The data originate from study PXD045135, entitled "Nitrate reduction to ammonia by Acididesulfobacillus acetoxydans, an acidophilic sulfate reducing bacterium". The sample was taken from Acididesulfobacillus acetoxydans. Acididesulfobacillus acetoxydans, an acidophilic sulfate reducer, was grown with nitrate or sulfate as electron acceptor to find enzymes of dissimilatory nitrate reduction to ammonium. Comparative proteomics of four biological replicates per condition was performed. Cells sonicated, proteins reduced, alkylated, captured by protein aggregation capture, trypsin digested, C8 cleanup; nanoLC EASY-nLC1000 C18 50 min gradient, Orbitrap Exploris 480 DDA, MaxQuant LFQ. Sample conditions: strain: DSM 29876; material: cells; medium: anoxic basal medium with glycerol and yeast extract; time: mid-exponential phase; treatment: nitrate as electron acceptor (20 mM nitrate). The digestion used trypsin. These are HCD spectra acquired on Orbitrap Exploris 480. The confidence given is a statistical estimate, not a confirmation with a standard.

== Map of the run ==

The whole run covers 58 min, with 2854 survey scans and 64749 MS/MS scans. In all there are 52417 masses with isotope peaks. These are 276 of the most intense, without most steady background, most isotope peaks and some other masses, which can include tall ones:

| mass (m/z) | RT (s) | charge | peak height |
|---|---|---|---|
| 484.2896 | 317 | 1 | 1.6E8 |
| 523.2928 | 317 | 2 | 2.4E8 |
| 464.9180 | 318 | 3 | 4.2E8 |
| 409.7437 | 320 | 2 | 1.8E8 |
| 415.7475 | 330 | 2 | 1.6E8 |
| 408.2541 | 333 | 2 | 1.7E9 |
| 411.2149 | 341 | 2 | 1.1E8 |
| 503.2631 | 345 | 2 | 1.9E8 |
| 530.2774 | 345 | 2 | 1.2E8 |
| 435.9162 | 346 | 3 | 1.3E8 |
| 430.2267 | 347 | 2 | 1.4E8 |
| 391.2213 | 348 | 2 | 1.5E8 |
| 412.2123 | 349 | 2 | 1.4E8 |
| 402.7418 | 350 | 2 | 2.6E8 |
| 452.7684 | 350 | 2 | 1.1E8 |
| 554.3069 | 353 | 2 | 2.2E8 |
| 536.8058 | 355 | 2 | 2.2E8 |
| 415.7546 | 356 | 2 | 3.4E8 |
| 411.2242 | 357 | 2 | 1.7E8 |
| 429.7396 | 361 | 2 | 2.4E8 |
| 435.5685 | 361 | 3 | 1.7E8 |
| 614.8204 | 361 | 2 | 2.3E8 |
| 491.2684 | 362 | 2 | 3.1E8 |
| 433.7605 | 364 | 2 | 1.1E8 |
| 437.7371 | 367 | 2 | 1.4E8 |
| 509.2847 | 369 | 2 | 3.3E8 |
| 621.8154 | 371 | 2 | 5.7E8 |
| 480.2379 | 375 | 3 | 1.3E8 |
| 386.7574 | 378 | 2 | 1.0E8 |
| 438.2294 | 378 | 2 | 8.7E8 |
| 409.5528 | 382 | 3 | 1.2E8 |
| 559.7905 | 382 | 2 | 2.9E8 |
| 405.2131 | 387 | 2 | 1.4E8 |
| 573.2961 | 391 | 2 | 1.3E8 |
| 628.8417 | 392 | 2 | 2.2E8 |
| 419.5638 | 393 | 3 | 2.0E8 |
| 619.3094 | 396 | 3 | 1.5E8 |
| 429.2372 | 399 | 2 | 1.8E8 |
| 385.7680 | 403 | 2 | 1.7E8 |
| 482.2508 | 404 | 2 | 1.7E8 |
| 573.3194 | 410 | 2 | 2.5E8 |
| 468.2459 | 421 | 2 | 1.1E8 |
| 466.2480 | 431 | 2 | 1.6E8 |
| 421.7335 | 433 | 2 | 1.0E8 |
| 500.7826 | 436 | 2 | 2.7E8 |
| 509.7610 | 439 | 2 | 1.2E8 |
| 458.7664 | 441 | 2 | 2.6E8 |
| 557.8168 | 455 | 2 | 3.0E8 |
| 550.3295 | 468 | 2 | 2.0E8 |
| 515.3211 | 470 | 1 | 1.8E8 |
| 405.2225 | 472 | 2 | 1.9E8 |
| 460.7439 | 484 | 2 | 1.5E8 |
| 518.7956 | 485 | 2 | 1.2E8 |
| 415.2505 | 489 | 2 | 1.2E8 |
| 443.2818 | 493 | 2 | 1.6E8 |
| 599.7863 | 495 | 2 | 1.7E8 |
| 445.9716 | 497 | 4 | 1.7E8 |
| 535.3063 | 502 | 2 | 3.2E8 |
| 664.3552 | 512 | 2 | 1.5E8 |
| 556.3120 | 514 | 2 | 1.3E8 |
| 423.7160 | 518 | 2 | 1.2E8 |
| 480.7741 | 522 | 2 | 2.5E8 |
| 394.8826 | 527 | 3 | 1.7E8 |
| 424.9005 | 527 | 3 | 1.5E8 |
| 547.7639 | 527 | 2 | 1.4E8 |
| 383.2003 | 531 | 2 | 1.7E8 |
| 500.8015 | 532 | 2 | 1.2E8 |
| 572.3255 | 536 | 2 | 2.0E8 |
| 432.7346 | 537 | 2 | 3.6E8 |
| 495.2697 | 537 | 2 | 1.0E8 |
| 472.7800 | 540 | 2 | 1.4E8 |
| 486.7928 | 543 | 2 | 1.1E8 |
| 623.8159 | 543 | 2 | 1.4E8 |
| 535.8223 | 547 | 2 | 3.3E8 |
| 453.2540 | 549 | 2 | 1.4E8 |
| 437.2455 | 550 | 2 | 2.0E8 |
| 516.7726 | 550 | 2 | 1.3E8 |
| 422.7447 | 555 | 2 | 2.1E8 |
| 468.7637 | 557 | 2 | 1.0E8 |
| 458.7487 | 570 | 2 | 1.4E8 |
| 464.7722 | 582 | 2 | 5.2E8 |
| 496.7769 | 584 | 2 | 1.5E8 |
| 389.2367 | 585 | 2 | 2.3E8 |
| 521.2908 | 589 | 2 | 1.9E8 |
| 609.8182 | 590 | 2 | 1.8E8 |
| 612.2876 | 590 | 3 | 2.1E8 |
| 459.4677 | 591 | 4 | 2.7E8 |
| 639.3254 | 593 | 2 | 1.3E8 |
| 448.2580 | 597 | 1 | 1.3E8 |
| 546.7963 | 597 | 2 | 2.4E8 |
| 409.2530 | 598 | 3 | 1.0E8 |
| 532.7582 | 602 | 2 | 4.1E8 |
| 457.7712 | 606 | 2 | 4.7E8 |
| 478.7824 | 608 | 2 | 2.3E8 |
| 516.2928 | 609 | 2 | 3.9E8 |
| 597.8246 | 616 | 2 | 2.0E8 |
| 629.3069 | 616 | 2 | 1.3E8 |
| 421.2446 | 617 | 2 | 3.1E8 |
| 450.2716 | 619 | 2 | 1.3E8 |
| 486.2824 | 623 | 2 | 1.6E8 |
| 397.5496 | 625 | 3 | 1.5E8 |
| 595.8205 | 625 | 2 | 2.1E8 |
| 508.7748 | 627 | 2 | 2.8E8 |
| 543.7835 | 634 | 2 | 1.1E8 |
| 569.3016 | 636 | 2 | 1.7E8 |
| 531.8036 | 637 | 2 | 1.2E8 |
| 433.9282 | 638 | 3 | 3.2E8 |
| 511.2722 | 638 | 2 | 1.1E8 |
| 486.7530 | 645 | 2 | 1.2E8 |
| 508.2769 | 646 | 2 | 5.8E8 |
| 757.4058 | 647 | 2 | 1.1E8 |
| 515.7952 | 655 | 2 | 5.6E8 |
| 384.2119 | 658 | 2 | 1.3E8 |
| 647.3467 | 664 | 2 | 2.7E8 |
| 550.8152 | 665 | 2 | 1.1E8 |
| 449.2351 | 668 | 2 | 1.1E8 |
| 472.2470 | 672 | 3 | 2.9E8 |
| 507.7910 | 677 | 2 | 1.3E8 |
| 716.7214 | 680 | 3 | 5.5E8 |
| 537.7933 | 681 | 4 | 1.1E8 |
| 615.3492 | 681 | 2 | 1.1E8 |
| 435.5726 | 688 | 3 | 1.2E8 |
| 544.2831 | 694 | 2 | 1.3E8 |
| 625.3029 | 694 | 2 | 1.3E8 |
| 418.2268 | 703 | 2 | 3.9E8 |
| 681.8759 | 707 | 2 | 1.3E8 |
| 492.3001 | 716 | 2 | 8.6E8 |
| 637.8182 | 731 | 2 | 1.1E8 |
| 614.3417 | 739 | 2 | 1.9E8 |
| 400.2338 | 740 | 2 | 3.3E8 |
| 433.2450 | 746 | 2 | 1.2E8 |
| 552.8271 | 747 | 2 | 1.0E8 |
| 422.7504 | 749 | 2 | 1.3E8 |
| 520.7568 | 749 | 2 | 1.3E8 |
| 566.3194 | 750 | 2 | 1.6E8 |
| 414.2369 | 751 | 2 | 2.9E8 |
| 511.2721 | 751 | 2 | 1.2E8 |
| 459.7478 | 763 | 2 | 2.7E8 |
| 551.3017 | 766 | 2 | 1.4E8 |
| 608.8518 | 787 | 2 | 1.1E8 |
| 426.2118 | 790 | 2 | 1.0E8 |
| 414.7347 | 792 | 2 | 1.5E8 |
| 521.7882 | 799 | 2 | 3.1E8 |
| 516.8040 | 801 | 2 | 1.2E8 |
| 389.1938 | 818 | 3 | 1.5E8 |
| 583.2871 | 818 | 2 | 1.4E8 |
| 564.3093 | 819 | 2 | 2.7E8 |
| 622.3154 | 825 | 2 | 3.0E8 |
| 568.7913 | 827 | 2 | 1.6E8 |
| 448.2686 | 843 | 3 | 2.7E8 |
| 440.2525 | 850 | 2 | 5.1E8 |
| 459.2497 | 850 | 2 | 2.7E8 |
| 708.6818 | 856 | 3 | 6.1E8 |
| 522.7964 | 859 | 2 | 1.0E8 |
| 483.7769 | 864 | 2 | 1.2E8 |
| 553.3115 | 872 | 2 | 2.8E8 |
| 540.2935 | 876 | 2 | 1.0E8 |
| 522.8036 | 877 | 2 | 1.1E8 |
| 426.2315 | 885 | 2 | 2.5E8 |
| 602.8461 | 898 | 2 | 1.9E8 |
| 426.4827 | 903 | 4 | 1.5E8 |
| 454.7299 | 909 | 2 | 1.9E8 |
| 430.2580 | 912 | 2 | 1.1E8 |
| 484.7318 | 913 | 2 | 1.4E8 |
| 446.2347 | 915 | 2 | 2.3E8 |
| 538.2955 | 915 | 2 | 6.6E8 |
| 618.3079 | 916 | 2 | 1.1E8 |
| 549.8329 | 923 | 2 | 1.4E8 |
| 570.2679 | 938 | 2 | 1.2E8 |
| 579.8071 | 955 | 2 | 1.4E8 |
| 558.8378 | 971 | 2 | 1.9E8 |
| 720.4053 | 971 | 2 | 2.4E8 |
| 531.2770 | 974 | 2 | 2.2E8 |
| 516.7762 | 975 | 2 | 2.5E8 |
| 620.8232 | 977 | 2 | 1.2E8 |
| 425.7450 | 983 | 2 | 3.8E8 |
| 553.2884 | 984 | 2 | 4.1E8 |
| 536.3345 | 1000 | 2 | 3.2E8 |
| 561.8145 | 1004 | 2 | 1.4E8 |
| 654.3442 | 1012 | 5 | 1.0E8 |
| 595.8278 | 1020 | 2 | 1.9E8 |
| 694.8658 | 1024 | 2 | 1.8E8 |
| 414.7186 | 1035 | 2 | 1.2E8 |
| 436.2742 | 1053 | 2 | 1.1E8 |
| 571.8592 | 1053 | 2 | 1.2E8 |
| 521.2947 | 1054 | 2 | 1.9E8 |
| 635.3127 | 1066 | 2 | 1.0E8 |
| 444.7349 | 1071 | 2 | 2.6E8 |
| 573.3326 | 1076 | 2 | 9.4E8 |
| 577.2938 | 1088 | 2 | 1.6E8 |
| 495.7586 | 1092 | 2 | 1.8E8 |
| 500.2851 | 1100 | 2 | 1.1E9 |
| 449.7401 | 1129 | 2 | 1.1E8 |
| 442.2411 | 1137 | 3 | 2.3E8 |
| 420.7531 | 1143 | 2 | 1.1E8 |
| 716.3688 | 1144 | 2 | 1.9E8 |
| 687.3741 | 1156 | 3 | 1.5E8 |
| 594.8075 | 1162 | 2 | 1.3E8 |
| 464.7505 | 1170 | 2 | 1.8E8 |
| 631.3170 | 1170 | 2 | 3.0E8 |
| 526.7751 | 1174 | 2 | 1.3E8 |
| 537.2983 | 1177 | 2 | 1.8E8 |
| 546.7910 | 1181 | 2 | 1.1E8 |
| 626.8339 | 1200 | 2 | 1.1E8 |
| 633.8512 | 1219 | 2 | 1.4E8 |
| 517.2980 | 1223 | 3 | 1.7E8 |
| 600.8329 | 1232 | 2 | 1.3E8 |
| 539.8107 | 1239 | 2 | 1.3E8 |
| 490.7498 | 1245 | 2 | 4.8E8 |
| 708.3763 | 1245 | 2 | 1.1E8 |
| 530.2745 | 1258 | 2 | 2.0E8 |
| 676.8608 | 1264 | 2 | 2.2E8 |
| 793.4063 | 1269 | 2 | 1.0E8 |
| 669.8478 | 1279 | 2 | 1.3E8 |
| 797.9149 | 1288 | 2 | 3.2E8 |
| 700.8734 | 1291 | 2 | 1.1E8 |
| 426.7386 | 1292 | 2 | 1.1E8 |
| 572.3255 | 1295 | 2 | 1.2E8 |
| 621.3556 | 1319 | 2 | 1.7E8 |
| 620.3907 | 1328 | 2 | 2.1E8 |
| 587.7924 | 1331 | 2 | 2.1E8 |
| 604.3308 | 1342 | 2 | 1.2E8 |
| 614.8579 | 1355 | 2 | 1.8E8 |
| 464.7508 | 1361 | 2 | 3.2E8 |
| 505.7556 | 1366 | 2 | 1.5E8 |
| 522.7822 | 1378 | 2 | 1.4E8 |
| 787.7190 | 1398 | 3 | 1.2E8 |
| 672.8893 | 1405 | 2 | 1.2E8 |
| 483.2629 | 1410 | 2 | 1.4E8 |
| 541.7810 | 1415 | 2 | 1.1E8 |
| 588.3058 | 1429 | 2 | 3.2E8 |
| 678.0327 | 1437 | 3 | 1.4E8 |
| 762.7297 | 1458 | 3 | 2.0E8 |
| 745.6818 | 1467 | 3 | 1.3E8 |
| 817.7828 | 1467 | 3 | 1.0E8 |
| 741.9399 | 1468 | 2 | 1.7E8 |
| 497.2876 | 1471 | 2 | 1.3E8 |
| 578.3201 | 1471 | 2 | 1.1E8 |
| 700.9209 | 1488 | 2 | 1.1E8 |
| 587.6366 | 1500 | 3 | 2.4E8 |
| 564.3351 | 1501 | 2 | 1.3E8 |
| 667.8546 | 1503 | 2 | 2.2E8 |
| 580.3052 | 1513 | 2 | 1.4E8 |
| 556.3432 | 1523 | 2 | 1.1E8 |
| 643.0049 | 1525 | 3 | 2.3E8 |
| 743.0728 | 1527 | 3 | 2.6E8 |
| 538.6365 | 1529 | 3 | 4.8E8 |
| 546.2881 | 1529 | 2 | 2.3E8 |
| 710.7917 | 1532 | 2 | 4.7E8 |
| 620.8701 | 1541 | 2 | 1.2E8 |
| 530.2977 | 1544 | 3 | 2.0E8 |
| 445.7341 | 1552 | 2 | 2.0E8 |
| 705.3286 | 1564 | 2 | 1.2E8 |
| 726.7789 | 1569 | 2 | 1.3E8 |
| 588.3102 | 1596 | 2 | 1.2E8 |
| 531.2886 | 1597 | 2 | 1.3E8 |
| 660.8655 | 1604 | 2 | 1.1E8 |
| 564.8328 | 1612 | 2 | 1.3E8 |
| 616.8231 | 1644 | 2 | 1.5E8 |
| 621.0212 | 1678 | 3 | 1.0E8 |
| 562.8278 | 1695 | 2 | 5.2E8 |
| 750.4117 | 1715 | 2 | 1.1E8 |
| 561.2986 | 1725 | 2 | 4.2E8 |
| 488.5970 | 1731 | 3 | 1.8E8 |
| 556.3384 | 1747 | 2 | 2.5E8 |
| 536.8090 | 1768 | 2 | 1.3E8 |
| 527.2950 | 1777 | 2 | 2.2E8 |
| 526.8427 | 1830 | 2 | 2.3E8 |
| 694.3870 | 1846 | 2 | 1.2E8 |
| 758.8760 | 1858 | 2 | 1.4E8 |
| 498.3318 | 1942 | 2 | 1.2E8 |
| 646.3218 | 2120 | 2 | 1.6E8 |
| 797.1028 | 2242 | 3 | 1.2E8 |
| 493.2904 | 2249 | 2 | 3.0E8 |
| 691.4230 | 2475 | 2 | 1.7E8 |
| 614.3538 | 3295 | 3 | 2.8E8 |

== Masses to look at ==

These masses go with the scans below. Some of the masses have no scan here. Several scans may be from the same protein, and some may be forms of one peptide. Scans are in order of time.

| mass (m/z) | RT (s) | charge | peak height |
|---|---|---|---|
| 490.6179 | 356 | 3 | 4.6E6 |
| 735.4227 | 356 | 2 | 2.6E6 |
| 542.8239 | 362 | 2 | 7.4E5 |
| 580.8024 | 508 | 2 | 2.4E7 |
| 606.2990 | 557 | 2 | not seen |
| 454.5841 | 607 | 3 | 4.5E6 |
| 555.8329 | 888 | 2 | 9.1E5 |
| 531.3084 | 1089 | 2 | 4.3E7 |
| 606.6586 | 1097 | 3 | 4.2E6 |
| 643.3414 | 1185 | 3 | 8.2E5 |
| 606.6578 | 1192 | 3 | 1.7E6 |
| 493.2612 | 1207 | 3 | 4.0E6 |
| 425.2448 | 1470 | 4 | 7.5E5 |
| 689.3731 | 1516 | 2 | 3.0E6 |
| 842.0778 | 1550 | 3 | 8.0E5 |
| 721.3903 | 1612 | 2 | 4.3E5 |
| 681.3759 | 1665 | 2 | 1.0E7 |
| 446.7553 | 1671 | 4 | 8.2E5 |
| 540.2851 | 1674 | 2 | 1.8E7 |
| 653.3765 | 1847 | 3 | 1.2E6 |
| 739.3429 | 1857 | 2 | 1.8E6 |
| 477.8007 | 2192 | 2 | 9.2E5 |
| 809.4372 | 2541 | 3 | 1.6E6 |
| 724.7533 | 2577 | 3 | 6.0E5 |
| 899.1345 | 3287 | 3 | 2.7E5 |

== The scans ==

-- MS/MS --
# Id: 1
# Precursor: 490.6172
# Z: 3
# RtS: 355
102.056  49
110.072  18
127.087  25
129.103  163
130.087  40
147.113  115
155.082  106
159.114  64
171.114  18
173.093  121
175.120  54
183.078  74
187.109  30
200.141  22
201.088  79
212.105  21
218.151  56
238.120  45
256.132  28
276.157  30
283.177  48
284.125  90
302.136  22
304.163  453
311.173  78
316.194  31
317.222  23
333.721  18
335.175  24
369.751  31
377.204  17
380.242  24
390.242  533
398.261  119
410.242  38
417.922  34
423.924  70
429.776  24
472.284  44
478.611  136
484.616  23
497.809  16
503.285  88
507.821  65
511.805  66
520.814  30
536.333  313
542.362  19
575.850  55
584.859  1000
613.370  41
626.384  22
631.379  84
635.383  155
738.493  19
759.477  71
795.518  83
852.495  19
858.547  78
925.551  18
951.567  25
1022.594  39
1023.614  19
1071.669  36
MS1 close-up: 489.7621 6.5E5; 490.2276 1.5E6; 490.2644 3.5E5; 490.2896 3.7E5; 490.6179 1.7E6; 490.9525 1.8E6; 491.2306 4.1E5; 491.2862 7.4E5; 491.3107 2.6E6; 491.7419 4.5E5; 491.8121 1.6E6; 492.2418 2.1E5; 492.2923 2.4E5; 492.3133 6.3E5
Peptide: EATPGGVVKKGEVAK
Confidence: 99%
Also possible: -
Peak identities: 102.056 (a1); 127.087 (internal PG-CO); 129.103 (y1-H2O); 130.087 (y1-NH3); 147.113 (y1); 155.082 (internal PG); 159.114 (y3^2); 171.114 (internal VA); 173.093 (a2); 183.078 (b2-H2O); 200.141 (y2-H2O); 201.088 (b2); 212.105 (internal PGG); 218.151 (y2); 238.120 (internal TPG-H2O); 256.132 (internal TPG); 284.125 (b3-H2O); 302.136 (b3); 311.173 (internal PGGV); 316.194 (y6^2); 317.222 (y3); 380.242 (y7^2); 390.242 (y12^3); 410.242 (internal PGGVV); 423.924 (y13^3); 429.776 (y8^2); 484.616 (precursor-H2O^3); 503.285 (y5); 507.821 (y10^2); 536.333 (y11^2); 575.850 (y12-H2O^2); 584.859 (y12^2); 613.370 (y6-H2O); 626.384 (y13-H2O^2); 631.379 (y6); 635.383 (y13^2); 759.477 (y7); 858.547 (y8)

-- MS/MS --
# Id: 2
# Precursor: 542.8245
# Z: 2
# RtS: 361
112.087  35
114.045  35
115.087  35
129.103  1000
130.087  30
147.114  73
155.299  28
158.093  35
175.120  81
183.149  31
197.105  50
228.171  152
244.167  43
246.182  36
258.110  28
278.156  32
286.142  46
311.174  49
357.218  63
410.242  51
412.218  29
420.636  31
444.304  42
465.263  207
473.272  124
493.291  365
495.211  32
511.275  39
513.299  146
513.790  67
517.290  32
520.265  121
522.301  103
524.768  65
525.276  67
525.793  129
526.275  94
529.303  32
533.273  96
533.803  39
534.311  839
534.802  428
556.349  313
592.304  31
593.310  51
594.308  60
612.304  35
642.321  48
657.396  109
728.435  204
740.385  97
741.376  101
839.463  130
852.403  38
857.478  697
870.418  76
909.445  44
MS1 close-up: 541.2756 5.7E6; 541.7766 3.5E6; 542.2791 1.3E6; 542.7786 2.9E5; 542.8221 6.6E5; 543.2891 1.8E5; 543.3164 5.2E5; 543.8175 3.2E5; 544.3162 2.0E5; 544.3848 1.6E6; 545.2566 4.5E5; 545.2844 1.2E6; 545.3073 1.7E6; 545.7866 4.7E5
Peptide: VKEATPGGVVK
Confidence: 99%
Also possible: -
Peak identities: 129.103 (y1-H2O); 130.087 (y1-NH3); 147.114 (y1); 228.171 (b2); 246.182 (y2); 311.174 (internal PGGV); 357.218 (b3); 410.242 (b4-H2O); 493.291 (y10^2); 529.303 (b5); 534.311 (precursor-NH3^2); 556.349 (y6); 657.396 (y7); 728.435 (y8); 740.385 (b8); 839.463 (b9); 857.478 (y9)

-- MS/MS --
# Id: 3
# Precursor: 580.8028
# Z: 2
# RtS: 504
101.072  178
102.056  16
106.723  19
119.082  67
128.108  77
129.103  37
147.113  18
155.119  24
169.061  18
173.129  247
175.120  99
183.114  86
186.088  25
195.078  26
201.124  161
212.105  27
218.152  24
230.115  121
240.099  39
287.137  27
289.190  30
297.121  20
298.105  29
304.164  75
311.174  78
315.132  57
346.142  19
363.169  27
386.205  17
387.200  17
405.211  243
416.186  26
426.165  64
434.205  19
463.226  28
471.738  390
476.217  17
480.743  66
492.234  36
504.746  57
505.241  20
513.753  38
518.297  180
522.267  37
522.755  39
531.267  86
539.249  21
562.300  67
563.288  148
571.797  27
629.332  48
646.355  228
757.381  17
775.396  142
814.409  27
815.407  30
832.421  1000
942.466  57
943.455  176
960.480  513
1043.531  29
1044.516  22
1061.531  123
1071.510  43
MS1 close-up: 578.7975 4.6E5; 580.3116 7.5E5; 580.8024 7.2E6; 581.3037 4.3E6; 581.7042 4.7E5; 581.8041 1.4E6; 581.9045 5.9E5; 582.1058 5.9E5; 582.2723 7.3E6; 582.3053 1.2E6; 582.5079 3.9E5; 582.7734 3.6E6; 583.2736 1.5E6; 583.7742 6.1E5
Peptide: VTQGEQLTER
Confidence: 99%
Also possible: -
Peak identities: 101.072 (imm Q); 102.056 (imm E); 173.129 (a2); 175.120 (y1); 183.114 (b2-H2O); 186.088 (internal QG); 201.124 (b2); 212.105 (internal TQ-H2O); 230.115 (internal TQ); 287.137 (y2-NH3); 297.121 (internal QGE-H2O); 304.164 (y2); 311.174 (b3-H2O); 315.132 (internal QGE); 386.205 (b4); 387.200 (y3-H2O); 405.211 (y3); 471.738 (y8-H2O^2); 480.743 (y8^2); 518.297 (y4); 522.267 (y9-H2O^2); 522.755 (y9-NH3^2); 531.267 (y9^2); 571.797 (precursor-H2O^2); 629.332 (y5-NH3); 646.355 (y5); 757.381 (y6-H2O); 775.396 (y6); 814.409 (y7-H2O); 832.421 (y7); 942.466 (y8-H2O); 943.455 (y8-NH3); 960.480 (y8); 1061.531 (y9)

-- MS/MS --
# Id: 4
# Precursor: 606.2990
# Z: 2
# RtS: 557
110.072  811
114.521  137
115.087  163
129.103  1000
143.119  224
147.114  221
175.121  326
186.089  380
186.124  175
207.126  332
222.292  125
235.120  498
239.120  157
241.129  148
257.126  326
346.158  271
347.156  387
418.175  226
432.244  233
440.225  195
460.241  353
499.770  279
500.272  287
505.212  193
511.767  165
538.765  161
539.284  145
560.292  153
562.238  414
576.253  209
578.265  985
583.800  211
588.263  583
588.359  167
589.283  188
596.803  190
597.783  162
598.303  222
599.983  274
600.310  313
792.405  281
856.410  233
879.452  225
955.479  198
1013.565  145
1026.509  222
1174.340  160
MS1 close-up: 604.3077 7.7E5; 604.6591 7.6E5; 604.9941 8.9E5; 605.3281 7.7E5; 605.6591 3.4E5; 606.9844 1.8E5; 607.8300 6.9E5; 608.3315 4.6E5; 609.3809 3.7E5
Peptide: GQAVVM(ox)NTYGR
Confidence: 90%
Also possible: -
Peak identities: 175.121 (y1); 186.089 (b2); 239.120 (b3-H2O); 257.126 (b3); 597.783 (precursor-NH3^2); 792.405 (y7-CH4SO); 856.410 (y7); 955.479 (y8); 1026.509 (y9)

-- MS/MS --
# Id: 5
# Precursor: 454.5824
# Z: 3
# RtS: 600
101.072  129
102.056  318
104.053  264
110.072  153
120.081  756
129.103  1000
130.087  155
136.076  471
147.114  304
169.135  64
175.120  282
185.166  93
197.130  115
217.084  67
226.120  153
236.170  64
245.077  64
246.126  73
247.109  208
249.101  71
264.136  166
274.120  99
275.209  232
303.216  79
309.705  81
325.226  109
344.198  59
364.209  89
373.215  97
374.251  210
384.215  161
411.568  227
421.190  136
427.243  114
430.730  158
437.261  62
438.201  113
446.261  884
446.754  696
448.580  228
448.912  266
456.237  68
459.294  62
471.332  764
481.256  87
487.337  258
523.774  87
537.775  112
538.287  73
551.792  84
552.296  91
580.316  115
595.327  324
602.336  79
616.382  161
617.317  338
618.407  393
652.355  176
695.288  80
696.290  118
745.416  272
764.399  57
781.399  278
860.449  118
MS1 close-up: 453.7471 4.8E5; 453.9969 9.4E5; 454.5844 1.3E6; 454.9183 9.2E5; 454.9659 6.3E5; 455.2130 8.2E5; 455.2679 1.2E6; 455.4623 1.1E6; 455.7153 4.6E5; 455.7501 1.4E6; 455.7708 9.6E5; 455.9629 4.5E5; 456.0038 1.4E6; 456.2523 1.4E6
Peptide: EIRRPDGSYIR
Confidence: 90%
Also possible: -
Peak identities: 102.056 (a1); 136.076 (imm Y); 175.120 (y1); 384.215 (b6^2); 411.568 (y10^3); 448.580 (precursor-H2O^3); 448.912 (precursor-NH3^3); 537.775 (b9^2); 551.792 (y9-NH3^2); 552.296 (y9-NH3^2+i); 595.327 (y5)

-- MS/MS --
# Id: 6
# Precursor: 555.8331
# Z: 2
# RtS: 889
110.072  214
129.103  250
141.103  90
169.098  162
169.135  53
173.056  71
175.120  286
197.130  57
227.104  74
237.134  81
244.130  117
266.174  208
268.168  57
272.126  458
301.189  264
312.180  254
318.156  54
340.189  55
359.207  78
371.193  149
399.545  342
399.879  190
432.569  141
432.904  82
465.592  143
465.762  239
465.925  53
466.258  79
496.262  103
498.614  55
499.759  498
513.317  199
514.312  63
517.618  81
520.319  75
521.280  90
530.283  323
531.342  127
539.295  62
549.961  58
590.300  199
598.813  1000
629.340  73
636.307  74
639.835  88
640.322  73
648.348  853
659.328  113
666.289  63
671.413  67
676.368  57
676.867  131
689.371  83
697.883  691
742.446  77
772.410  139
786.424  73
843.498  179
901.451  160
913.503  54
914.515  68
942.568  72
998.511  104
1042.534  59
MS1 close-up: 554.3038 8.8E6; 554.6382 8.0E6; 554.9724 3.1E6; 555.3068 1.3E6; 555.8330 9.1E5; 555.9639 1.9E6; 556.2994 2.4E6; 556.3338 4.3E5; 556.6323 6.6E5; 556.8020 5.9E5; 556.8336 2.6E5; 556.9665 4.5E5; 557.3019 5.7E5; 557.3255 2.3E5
Peptide: APVTAGTVLPGK
Confidence: 90%
Also possible: -
Peak identities: 129.103 (y1-H2O); 141.103 (a2); 169.098 (b2); 268.168 (b3); 301.189 (y3); 520.319 (y11^2); 671.413 (y7); 742.446 (y8); 843.498 (y9); 942.568 (y10)

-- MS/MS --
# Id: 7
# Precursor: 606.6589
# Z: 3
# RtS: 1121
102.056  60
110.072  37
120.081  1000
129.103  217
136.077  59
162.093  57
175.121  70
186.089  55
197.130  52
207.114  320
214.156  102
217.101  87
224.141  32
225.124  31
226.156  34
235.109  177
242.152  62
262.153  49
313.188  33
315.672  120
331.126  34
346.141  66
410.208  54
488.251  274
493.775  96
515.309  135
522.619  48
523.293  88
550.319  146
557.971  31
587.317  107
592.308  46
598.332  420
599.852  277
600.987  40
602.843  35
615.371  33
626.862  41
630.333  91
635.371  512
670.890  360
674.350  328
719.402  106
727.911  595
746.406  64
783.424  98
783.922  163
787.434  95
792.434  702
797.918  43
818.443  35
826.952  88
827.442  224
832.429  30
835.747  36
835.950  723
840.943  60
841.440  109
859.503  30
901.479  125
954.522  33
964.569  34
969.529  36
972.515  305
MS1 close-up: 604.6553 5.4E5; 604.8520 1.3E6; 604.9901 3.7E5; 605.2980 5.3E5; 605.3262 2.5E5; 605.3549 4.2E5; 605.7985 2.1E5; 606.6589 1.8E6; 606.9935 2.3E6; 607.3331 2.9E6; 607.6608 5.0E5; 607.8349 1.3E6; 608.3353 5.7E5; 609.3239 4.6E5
Peptide: FSENAAVLIKDDRSPR
Confidence: 99%
Also possible: -
Peak identities: 102.056 (imm E); 120.081 (imm F); 175.121 (y1); 186.089 (internal NA); 207.114 (a2); 217.101 (b2-H2O); 235.109 (b2); 315.672 (y5^2); 331.126 (internal SEN); 346.141 (b3-H2O); 493.775 (y8^2); 515.309 (y4); 550.319 (y9^2); 599.852 (y10^2); 600.987 (precursor-NH3^3); 626.862 (y11-NH3^2); 630.333 (y5); 635.371 (y11^2); 670.890 (y12^2); 719.402 (y13-NH3^2); 727.911 (y13^2); 783.424 (y14-H2O^2); 783.922 (y14-NH3^2); 792.434 (y14^2); 826.952 (y15-H2O^2); 827.442 (y15-NH3^2); 832.429 (b8); 835.950 (y15^2)
Further peaks fit a co-eluting peptide: QLANLSVPESR (2+), giving 242.152 (b2); 262.153 (y2); 313.188 (b3); 488.251 (y4); 587.317 (y5); 674.350 (y6); 787.434 (y7); 901.479 (y8); 972.515 (y9)

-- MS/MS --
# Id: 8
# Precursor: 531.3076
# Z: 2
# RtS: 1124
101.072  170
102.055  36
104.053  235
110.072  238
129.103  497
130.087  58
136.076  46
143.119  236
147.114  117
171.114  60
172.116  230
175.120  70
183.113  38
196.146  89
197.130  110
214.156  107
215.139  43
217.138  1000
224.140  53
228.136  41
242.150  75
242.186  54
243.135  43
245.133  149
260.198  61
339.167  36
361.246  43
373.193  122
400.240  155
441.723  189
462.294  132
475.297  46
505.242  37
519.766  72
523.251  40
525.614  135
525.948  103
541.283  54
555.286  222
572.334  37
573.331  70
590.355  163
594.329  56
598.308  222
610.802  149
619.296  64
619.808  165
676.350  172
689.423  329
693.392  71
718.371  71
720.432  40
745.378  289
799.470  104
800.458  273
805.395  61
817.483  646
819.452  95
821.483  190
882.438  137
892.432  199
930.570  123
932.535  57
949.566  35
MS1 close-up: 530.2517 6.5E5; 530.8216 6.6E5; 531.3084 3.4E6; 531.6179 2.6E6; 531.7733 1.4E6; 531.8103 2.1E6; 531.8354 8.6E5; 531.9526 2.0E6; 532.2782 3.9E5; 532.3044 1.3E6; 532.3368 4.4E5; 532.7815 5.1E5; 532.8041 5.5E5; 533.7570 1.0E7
Peptide: MIQVQTTLK
Confidence: 99%
Also possible: -
Peak identities: 101.072 (imm Q); 104.053 (imm M); 129.103 (y1-H2O); 130.087 (y1-NH3); 147.114 (y1); 197.130 (internal TL-H2O); 214.156 (internal IQ-CO); 215.139 (internal TL); 217.138 (a2); 228.136 (internal QV); 242.150 (internal IQ); 242.186 (y2-H2O); 245.133 (b2); 260.198 (y2); 361.246 (y3); 373.193 (b3); 400.240 (y7-H2O^2); 462.294 (y4); 573.331 (y5-NH3); 590.355 (y5); 689.423 (y6); 799.470 (y7-H2O); 800.458 (y7-NH3); 817.483 (y7); 930.570 (y8)

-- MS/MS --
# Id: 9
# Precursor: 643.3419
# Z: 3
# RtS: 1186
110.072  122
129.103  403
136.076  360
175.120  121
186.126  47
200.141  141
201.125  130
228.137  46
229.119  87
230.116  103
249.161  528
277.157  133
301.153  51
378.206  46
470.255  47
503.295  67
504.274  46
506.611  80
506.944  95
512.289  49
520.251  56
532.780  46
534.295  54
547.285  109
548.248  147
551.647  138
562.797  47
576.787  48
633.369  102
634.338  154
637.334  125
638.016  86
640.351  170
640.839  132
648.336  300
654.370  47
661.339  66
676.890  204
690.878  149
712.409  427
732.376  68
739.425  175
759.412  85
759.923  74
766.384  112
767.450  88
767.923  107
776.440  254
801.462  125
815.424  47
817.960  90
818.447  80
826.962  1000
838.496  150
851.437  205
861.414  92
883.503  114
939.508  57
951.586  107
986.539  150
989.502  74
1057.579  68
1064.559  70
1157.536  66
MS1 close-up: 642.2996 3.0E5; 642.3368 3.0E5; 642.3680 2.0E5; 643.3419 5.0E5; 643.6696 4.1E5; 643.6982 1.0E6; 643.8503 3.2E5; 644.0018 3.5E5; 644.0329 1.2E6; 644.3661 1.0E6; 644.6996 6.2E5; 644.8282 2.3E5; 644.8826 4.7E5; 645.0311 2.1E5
Peptide: (pyro)-QGLEHLAEKYKTGESVR
Confidence: 99%
Also possible: -
Peak identities: 110.072 (imm H); 136.076 (imm Y); 175.120 (y1); 470.255 (y8^2); 520.251 (a5); 534.295 (y9^2); 547.285 (y5); 548.248 (b5); 576.787 (b10^2); 634.338 (y11^2); 637.334 (precursor-H2O^3); 640.839 (b11^2); 648.336 (y6); 661.339 (b6); 690.878 (y12^2); 732.376 (b7); 759.412 (y13^2); 776.440 (y7); 815.424 (y14-NH3^2); 861.414 (b8); 939.508 (y8); 989.502 (b9)
Further peaks fit a co-eluting peptide: YITQASGEKLVVHQLSR (3+), giving 277.157 (b2); 378.206 (b3); 503.295 (y4); 640.351 (y5); 739.425 (y6); 838.496 (y7)

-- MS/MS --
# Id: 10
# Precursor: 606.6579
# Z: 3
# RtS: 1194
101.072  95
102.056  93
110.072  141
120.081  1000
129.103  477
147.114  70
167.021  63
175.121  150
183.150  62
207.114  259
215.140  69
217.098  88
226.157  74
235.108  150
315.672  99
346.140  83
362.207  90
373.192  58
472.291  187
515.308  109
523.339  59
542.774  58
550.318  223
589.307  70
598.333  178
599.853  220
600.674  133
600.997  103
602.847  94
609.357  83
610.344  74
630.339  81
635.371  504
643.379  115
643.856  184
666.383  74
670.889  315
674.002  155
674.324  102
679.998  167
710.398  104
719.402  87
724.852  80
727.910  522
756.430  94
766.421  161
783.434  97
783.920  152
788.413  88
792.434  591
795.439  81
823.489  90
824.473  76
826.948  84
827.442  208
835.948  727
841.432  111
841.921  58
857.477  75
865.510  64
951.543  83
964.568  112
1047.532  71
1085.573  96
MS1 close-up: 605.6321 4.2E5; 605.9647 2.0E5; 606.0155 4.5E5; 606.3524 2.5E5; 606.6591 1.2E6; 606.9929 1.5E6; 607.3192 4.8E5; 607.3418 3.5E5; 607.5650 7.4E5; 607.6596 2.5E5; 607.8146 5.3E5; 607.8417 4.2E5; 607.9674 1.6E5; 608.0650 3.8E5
The same precursor as scan 7. Recurring here: that scan's y5^2, y9^2, y10^2, y11^2, y12^2, y13^2, y14^2 and y15^2.
Peptide: FSENAAVLIKDDRSPR
Confidence: 99%
Also possible: -
Peak identities: 102.056 (imm E); 120.081 (imm F); 175.121 (y1); 207.114 (a2); 217.098 (b2-H2O); 235.108 (b2); 315.672 (y5^2); 346.140 (b3-H2O); 515.308 (y4); 550.318 (y9^2); 599.853 (y10^2); 630.339 (y5); 635.371 (y11^2); 670.889 (y12^2); 719.402 (y13-NH3^2); 727.910 (y13^2); 783.434 (y14-H2O^2); 783.920 (y14-NH3^2); 792.434 (y14^2); 826.948 (y15-H2O^2); 827.442 (y15-NH3^2); 835.948 (y15^2)
Further peaks fit a co-eluting peptide: RLPGVENVQLTHPSIR (3+), giving 472.291 (y4); 523.339 (b5); 710.398 (y6); 766.421 (b7); 823.489 (y7); 951.543 (y8)

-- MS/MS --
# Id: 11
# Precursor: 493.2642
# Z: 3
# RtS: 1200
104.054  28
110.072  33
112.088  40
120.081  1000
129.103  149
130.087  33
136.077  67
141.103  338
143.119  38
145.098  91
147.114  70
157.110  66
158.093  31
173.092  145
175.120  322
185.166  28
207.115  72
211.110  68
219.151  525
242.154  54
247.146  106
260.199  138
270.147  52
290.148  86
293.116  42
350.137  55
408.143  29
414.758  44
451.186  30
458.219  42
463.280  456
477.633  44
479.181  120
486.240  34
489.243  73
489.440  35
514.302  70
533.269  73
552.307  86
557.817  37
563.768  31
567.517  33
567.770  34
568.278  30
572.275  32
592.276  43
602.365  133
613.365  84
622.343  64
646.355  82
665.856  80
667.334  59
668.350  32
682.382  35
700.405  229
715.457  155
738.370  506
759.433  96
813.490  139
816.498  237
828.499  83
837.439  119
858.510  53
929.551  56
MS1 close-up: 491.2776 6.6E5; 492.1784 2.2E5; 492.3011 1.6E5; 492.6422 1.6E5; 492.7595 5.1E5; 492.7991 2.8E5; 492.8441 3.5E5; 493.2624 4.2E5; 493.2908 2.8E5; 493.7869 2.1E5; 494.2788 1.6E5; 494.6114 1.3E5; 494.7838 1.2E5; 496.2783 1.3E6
Relative to scan 10, the neutral mass is about 340.18 Da lighter. Recurring here: that scan's y1. Moved by the same mass, divided by the ion's charge: that scan's y13^2 to 557.817 (y10^2 here), y14^2 to 622.343 (y11^2 here), y15^2 to 665.856 (y12^2 here).
Peptide: FSENAAVLIKDDR
Confidence: 99%
Also possible: -
Peak identities: 112.088 (imm R-NH3); 120.081 (imm F); 157.110 (y1-H2O); 158.093 (y1-NH3); 175.120 (y1); 207.115 (a2); 242.154 (internal AAV); 290.148 (y2); 533.269 (y4); 557.817 (y10^2); 622.343 (y11^2); 646.355 (y5); 665.856 (y12^2); 759.433 (y6); 858.510 (y7); 929.551 (y8)
Further peaks fit a co-eluting peptide: FVADYEIK (2+), giving 147.114 (y1); 247.146 (b2); 260.199 (y2); 552.307 (y4); 667.334 (y5); 738.370 (y6); 837.439 (y7)

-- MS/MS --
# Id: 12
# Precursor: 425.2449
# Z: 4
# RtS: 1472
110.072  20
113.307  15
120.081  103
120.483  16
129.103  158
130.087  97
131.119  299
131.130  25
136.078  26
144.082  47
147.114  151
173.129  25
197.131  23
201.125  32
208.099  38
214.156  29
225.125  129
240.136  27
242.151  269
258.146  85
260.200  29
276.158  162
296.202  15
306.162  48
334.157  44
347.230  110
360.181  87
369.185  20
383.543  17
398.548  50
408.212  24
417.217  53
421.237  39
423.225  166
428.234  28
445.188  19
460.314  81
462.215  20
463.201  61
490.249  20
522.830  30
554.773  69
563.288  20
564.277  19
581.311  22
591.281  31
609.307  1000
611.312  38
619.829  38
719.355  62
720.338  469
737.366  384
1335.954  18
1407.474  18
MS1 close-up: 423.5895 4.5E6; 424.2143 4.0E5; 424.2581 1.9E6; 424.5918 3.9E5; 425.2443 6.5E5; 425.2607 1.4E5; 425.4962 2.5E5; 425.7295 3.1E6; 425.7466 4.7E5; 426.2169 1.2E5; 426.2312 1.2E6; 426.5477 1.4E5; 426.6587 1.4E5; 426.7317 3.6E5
Peptide: KKYGEDKFEIISLK
Confidence: 90%
Also possible: -
Peak identities: 120.081 (imm F); 129.103 (b2^2); 130.087 (y1-NH3); 136.078 (imm Y); 147.114 (y1); 260.200 (y2); 347.230 (y3); 460.314 (y4); 490.249 (b8-NH3^2); 554.773 (b9-NH3^2); 563.288 (b9^2); 611.312 (b10-NH3^2); 619.829 (b10^2)

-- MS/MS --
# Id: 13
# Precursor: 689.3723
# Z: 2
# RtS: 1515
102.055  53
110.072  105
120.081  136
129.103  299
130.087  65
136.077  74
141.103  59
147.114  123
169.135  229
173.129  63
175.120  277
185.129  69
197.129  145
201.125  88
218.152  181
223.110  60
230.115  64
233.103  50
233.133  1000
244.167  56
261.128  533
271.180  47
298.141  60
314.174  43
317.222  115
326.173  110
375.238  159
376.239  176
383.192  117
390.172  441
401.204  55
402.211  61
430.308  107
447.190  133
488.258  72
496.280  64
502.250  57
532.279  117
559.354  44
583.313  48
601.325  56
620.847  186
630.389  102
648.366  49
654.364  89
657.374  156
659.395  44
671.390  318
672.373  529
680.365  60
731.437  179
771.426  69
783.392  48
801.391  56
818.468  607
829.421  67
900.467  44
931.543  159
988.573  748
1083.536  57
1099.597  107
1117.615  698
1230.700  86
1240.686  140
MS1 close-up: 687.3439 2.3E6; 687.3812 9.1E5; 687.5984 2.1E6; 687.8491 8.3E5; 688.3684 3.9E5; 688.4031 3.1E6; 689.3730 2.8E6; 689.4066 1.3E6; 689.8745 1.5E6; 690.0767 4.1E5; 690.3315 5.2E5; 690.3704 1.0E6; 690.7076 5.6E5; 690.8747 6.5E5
Peptide: M(ox)LEGLSTAELVAK
Confidence: 99%
Also possible: -
Peak identities: 102.055 (imm E); 129.103 (y1-H2O); 130.087 (y1-NH3); 147.114 (y1); 197.129 (b2-CH4SO); 201.125 (y2-NH3); 218.152 (y2); 233.133 (a2); 261.128 (b2); 314.174 (internal AEL); 317.222 (y3); 326.173 (b3-CH4SO); 383.192 (b4-CH4SO); 390.172 (b3); 430.308 (y4); 447.190 (b4); 496.280 (b5-CH4SO); 559.354 (y5); 583.313 (b6-CH4SO); 630.389 (y6); 657.374 (precursor-CH4SO^2); 680.365 (precursor-H2O^2); 731.437 (y7); 801.391 (b8-H2O); 818.468 (y8); 931.543 (y9); 988.573 (y10); 1099.597 (y11-H2O); 1117.615 (y11); 1230.700 (y12)

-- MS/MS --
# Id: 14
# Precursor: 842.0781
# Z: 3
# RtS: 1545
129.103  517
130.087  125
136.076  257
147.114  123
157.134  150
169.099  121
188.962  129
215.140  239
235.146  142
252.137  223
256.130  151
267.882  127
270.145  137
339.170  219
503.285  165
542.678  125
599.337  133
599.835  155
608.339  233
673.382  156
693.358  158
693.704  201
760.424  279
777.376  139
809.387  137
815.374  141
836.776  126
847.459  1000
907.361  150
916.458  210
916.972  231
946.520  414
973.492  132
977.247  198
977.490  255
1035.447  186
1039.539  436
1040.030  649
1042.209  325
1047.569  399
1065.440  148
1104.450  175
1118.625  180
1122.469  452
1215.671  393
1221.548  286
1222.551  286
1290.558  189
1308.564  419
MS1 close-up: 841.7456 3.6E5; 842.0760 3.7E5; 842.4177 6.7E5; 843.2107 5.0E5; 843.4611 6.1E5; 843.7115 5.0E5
Peptide: MTSTHYADASGVSPATVSSAVDQIK with an M+1 precursor
Confidence: 99%
Also possible: -
Peak identities: 129.103 (y1-H2O); 130.087 (y1-NH3); 136.076 (imm Y); 147.114 (y1); 169.099 (internal PA); 252.137 (internal PAT-H2O); 256.130 (internal SPA); 270.145 (internal PAT); 503.285 (y4); 599.337 (y12-H2O^2); 599.835 (y12-NH3^2); 608.339 (y12^2); 673.382 (y6); 760.424 (y7); 847.459 (y8); 907.361 (b8); 946.520 (y9); 1047.569 (y10); 1065.440 (b10); 1104.450 (b11-H2O); 1118.625 (y11); 1122.469 (b11); 1215.671 (y12); 1221.548 (b12); 1222.551 (b12+i); 1290.558 (b13-H2O); 1308.564 (b13)

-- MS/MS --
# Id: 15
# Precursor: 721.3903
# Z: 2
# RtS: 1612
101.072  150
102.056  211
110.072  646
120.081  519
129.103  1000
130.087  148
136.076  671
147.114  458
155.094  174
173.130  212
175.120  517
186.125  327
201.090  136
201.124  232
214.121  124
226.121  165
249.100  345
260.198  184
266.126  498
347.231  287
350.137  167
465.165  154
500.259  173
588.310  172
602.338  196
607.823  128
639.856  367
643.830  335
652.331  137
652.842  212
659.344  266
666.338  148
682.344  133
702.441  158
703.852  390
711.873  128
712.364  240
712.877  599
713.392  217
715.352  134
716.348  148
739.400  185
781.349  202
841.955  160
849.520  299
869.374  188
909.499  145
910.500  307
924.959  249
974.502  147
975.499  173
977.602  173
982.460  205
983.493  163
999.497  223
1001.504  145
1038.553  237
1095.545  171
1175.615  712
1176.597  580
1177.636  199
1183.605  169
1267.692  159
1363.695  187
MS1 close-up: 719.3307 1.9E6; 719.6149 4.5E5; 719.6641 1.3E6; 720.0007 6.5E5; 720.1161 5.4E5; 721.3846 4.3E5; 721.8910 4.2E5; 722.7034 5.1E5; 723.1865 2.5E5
Compared with scan 12, the neutral mass is about 256.18 Da lighter. Recurring here: that scan's y1, y2 and y3.
Peptide: YGEDKFEIISLK
Confidence: 99%
Also possible: -
Peak identities: 102.056 (imm E); 120.081 (imm F); 129.103 (y1-H2O); 130.087 (y1-NH3); 136.076 (imm Y); 147.114 (y1); 260.198 (y2); 347.231 (y3); 350.137 (b3); 465.165 (b4); 602.338 (y10-H2O^2); 639.856 (y11^2); 702.441 (y6); 712.877 (precursor-NH3^2); 849.520 (y7); 869.374 (b7); 977.602 (y8); 982.460 (b8); 1095.545 (b9)

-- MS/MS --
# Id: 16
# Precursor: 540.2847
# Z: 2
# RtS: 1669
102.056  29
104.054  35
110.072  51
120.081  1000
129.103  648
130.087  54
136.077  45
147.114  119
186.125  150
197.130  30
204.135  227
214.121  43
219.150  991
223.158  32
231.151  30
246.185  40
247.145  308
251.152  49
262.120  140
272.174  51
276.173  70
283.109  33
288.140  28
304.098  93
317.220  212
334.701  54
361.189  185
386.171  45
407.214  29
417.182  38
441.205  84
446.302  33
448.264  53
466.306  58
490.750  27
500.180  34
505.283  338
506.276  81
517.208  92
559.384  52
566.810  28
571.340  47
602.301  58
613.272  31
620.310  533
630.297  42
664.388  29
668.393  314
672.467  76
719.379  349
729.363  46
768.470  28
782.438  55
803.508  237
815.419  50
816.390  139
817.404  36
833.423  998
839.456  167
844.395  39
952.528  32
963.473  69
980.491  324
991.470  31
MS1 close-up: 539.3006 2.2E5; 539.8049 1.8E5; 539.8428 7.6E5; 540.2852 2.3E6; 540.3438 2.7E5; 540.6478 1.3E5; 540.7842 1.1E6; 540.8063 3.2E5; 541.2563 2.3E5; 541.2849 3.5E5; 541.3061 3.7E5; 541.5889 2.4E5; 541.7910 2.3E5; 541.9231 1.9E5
Peptide: VFNVDGMLGK
Confidence: 99%
Also possible: -
Peak identities: 104.054 (imm M); 120.081 (imm F); 129.103 (y1-H2O); 130.087 (y1-NH3); 147.114 (y1); 186.125 (y2-H2O); 204.135 (y2); 214.121 (internal NV); 219.150 (a2); 247.145 (b2); 262.120 (internal FN); 304.098 (internal DGM); 317.220 (y3); 361.189 (b3); 386.171 (internal NVDG); 417.182 (internal DGML); 448.264 (y4); 490.750 (y9^2); 505.283 (y5); 602.301 (y6-H2O); 620.310 (y6); 719.379 (y7); 815.419 (y8-H2O); 816.390 (y8-NH3); 833.423 (y8); 963.473 (y9-NH3); 980.491 (y9)
Further peaks fit a co-eluting peptide: FKMLLTVVK (2+), giving 246.185 (y2); 276.173 (b2); 407.214 (b3); 446.302 (y4); 559.384 (y5); 672.467 (y6); 803.508 (y7)

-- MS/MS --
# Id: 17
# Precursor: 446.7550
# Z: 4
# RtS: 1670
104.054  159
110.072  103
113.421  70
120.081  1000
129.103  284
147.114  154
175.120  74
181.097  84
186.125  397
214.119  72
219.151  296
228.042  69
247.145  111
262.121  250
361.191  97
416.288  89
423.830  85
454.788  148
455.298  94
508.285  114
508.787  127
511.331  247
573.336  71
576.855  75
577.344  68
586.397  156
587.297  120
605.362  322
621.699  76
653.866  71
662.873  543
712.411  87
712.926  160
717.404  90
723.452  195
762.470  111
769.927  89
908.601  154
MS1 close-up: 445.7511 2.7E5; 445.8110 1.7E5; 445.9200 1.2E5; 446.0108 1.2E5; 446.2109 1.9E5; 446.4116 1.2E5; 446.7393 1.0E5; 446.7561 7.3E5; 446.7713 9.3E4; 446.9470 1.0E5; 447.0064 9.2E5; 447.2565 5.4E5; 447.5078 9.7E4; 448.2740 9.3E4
Against scan 16, the neutral mass is about 704.44 Da heavier. Shared peaks include scan 16's b2, b3 and y1.
Peptide: VFNVDGMLGKHGIVGIK
Confidence: 99%
Also possible: -
Peak identities: 104.054 (imm M); 110.072 (imm H); 120.081 (imm F); 129.103 (y1-H2O); 147.114 (y1); 186.125 (internal GK); 214.119 (internal NV); 219.151 (a2); 247.145 (b2); 262.121 (internal FN); 361.191 (b3); 416.288 (y4); 454.788 (y9^2); 511.331 (y10^2); 576.855 (y11^2); 586.397 (y6); 605.362 (y12^2); 653.866 (y13-H2O^2); 662.873 (y13^2); 712.411 (y14^2); 723.452 (y7)

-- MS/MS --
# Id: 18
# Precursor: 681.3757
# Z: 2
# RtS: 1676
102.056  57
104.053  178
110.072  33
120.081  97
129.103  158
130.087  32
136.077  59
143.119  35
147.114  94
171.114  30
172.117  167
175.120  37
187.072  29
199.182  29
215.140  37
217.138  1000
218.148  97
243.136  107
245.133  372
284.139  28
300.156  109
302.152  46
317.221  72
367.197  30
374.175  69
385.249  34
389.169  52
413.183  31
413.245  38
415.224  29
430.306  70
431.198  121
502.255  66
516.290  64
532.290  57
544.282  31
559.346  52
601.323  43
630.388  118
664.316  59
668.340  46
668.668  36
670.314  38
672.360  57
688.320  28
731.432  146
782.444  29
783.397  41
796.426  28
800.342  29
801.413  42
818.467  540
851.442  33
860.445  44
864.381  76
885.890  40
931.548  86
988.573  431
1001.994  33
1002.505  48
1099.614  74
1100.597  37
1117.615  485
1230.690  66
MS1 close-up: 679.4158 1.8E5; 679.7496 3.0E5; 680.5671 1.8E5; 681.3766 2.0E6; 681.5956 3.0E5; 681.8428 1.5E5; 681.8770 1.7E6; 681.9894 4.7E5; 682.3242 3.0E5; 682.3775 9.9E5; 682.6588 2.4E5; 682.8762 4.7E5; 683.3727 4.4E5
Relative to scan 13, this peptide measures about 15.99 Da lighter. Recurring here: scan 13's y5, y6, y7, y8, y9, y10, y11 and y12. Shifted by that mass: that scan's b2 to 245.133, b3 to 374.175, b4 to 431.198.
Peptide: MLEGLSTAELVAK
Confidence: 99%
Also possible: -
Peak identities: 102.056 (imm E); 104.053 (imm M); 129.103 (y1-H2O); 130.087 (y1-NH3); 143.119 (internal GL-CO); 147.114 (y1); 171.114 (internal GL); 187.072 (internal EG); 215.140 (internal LE-CO); 217.138 (a2); 218.148 (y2); 243.136 (internal LE); 245.133 (b2); 300.156 (internal LEG); 317.221 (y3); 374.175 (b3); 389.169 (internal STAE); 413.183 (b4-H2O); 413.245 (internal LEGL); 430.306 (y4); 431.198 (b4); 516.290 (a5); 544.282 (b5); 559.346 (y5); 630.388 (y6); 672.360 (precursor-H2O^2); 731.432 (y7); 818.467 (y8); 931.548 (y9); 988.573 (y10); 1099.614 (y11-H2O); 1100.597 (y11-NH3); 1117.615 (y11); 1230.690 (y12)

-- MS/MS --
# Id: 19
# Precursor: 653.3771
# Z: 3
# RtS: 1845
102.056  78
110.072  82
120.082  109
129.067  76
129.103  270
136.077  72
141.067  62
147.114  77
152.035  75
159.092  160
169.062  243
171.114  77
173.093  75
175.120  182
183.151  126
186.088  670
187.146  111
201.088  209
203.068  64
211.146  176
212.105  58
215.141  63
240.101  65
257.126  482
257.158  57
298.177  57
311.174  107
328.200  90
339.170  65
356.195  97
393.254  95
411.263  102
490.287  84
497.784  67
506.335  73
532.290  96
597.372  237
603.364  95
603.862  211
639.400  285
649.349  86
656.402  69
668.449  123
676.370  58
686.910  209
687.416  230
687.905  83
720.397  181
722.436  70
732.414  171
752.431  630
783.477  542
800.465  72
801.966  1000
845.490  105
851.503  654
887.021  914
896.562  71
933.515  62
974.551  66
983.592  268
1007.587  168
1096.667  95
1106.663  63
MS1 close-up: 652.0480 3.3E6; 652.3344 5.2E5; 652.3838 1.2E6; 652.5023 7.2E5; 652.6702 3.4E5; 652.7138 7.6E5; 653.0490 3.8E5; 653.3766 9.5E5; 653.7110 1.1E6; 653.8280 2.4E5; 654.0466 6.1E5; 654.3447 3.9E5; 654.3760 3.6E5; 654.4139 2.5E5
Against scan 4, this peptide measures about 746.53 Da heavier. Recurring here: that scan's b2, b3 and y1.
Peptide: GQAVVMNTYGRLPLALVR
Confidence: 90%
Also possible: -
Peak identities: 136.077 (imm Y); 169.062 (b2-NH3); 171.114 (internal AV); 175.120 (y1); 186.088 (b2); 240.101 (b3-NH3); 257.126 (b3); 328.200 (a4); 339.170 (b4-NH3); 356.195 (b4); 668.449 (y6); 686.910 (y12^2); 687.416 (y12^2+i); 752.431 (y13^2); 801.966 (y14^2); 851.503 (y15^2); 887.021 (y16^2)
Further peaks fit a co-eluting peptide: LPLSLPVVVAGNK (2+), giving 147.114 (y1); 211.146 (b2); 411.263 (b4); 783.477 (y8); 896.562 (y9); 983.592 (y10)

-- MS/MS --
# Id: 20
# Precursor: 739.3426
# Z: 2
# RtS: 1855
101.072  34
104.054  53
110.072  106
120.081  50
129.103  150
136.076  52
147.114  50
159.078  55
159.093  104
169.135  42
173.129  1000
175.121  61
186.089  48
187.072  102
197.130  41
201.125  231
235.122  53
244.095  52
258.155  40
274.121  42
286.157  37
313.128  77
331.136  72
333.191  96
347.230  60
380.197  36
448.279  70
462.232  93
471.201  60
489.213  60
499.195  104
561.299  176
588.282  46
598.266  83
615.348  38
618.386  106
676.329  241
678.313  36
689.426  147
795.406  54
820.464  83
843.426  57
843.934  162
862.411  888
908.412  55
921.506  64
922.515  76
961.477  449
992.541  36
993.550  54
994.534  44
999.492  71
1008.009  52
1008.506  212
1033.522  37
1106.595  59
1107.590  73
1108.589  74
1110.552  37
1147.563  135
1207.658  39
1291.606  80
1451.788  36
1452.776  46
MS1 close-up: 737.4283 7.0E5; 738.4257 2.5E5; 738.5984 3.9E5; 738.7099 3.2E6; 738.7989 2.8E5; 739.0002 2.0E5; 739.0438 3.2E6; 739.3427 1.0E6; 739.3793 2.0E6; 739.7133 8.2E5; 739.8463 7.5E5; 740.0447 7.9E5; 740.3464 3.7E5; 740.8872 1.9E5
Peptide: GEGSWVWDVEGTR
Confidence: 99%
Also possible: -
Peak identities: 159.078 (a2); 159.093 (imm W); 175.121 (y1); 187.072 (b2); 244.095 (b3); 258.155 (y2-H2O); 333.191 (y3); 462.232 (y4); 499.195 (b5-H2O); 561.299 (y5); 598.266 (b6-H2O); 676.329 (y6); 862.411 (y7); 961.477 (y8); 1147.563 (y9); 1291.606 (y11)
Further peaks fit a co-eluting peptide: SLGSANPHNMVNATMAGLTSLK (3+), giving 147.114 (y1); 201.125 (b2); 347.230 (y3); 448.279 (y4); 618.386 (y6); 689.426 (y7); 820.464 (y8); 921.506 (y9); 1106.595 (y11)

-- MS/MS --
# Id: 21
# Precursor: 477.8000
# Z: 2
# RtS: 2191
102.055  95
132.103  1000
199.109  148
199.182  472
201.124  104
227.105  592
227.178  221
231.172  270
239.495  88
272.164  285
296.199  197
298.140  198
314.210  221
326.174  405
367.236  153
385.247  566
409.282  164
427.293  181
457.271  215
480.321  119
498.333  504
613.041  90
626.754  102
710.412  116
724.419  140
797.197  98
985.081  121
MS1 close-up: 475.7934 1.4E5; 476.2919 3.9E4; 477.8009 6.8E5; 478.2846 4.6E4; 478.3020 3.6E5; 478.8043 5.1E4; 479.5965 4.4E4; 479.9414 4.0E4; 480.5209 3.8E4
Peptide: IISLAPEVI
Confidence: 99%
Also possible: -
Peak identities: 102.055 (imm E); 132.103 (y1); 199.109 (internal PE-CO); 199.182 (a2); 201.124 (internal IS); 227.105 (internal PE); 227.178 (b2); 231.172 (y2); 272.164 (internal SLA); 296.199 (b3-H2O); 298.140 (internal APE); 314.210 (b3); 326.174 (internal PEV); 385.247 (internal ISLA); 409.282 (b4-H2O); 427.293 (b4); 457.271 (y4); 480.321 (b5-H2O); 498.333 (b5); 710.412 (y7-H2O); 724.419 (b7)

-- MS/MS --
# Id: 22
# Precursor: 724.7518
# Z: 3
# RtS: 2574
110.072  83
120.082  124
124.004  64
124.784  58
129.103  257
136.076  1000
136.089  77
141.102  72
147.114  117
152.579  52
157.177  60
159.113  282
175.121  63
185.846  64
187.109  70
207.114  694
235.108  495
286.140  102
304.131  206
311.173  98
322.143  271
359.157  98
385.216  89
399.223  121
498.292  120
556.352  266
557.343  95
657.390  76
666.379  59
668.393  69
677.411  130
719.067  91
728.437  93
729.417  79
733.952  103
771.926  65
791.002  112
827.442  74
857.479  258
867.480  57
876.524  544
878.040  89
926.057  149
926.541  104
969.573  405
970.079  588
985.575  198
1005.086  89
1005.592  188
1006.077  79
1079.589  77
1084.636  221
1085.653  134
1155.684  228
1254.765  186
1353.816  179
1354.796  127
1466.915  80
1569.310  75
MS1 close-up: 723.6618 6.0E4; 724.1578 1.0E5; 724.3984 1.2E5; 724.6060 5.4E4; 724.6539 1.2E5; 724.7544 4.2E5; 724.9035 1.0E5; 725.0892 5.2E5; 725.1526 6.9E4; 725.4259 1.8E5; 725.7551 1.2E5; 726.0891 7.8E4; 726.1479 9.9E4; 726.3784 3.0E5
Relative to scan 2, this peptide measures about 1087.60 Da heavier. The peaks in common include that scan's y1, y6, y7, y8 and y9.
Peptide: YASVGDIIVVAVKEATPGGVVK
Confidence: 99%
Also possible: -
Peak identities: 129.103 (y1-H2O); 136.076 (imm Y); 147.114 (y1); 159.113 (internal SV-CO); 187.109 (internal SV); 207.114 (a2); 235.108 (b2); 286.140 (internal GDI); 304.131 (b3-H2O); 311.173 (internal PGGV); 322.143 (b3); 359.157 (internal SVGD); 556.352 (y6); 657.390 (y7); 677.411 (y14^2); 719.067 (precursor-NH3^3); 728.437 (y8); 733.952 (y15^2); 857.479 (y9); 876.524 (y18^2); 926.057 (y19^2); 969.573 (y20^2); 970.079 (y20^2+i); 985.575 (y10); 1005.086 (y21^2); 1005.592 (y21^2+i); 1084.636 (y11); 1155.684 (y12); 1254.765 (y13); 1353.816 (y14); 1466.915 (y15)

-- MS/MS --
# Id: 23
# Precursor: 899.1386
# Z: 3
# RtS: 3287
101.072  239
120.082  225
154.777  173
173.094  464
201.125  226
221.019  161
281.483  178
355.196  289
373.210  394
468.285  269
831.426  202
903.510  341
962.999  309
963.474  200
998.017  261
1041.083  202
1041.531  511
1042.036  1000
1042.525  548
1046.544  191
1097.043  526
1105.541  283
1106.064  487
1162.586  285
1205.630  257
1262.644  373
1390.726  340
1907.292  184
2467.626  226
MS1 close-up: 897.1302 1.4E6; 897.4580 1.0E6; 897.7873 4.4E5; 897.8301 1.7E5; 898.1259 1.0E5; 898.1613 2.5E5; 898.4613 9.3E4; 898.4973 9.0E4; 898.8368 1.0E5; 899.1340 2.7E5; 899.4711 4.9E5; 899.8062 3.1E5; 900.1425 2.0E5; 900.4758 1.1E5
Peptide: TALSLQSAFDATVQMLDQVRPEFK
Confidence: 90%
Also possible: -
Peak identities: 101.072 (imm Q); 120.082 (imm F); 173.094 (b2); 201.125 (internal LS); 355.196 (b4-H2O); 373.210 (b4); 468.285 (b5-H2O); 831.426 (y14^2); 903.510 (y7); 998.017 (y17^2); 1041.531 (y18^2); 1042.036 (y18^2+i); 1097.043 (y19-NH3^2); 1105.541 (b11); 1205.630 (y21^2); 1262.644 (y10); 1390.726 (y11)

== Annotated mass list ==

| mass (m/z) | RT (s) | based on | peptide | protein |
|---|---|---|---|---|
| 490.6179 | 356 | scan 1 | EATPGGVVKKGEVAK | rplN |
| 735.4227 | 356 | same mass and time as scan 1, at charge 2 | EATPGGVVKKGEVAK | rplN |
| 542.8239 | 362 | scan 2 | VKEATPGGVVK | rplN |
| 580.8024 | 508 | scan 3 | VTQGEQLTER | Peptidase S11 D-alanyl-D-alanine carboxypeptidase 1 (A0A8S0X190) |
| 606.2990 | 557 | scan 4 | GQAVVM(ox)NTYGR | argD |
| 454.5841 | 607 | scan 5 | EIRRPDGSYIR | rplN |
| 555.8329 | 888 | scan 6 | APVTAGTVLPGK | Peptidase S11 D-alanyl-D-alanine carboxypeptidase 1 (A0A8S0X190) |
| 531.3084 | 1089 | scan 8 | MIQVQTTLK | rplN |
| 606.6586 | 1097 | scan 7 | FSENAAVLIKDDRSPR | rplN |
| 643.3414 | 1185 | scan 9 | (pyro)-QGLEHLAEKYKTGESVR | argD |
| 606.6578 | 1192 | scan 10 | FSENAAVLIKDDRSPR | rplN |
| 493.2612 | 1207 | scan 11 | FSENAAVLIKDDR | rplN |
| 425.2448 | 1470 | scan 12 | KKYGEDKFEIISLK | argD |
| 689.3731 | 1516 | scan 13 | M(ox)LEGLSTAELVAK | argD |
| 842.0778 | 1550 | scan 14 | MTSTHYADASGVSPATVSSAVDQIK with an M+1 precursor | Peptidase S11 D-alanyl-D-alanine carboxypeptidase 1 (A0A8S0X190) |
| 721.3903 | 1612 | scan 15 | YGEDKFEIISLK | argD |
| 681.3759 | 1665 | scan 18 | MLEGLSTAELVAK | argD |
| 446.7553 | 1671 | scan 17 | VFNVDGMLGKHGIVGIK | Peptidase S11 D-alanyl-D-alanine carboxypeptidase 1 (A0A8S0X190) |
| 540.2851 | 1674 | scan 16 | VFNVDGMLGK | Peptidase S11 D-alanyl-D-alanine carboxypeptidase 1 (A0A8S0X190) |
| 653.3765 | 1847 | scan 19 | GQAVVMNTYGRLPLALVR | argD |
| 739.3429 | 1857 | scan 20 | GEGSWVWDVEGTR | argD |
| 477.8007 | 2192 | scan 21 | IISLAPEVI | rplN |
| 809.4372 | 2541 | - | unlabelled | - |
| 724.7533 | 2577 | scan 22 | YASVGDIIVVAVKEATPGGVVK | rplN |
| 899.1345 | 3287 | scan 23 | TALSLQSAFDATVQMLDQVRPEFK | Peptidase S11 D-alanyl-D-alanine carboxypeptidase 1 (A0A8S0X190) |

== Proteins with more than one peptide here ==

- Scans 1, 2, 5, 7, 8, 10, 11, 21 and 22: 8 peptides of Large ribosomal subunit protein uL14 (rplN, A0A8S0WWB0). These scans cover residues 1-9, 32-59, 68-94 and 114-122 of its 122 residues.
- Scans 3, 6, 14, 16, 17 and 23: 6 peptides of Peptidase S11 D-alanyl-D-alanine carboxypeptidase 1 (DEACI_0303, A0A8S0X190). These scans cover residues 51-62, 144-153, 195-219, 247-263 and 298-321 of its 414 residues.
- Scans 4, 9, 12, 13, 15, 18, 19 and 20: 7 peptides of Acetylornithine aminotransferase (argD, A0A8S0W224). These scans cover residues 1-44, 126-139 and 321-337 of its 402 residues.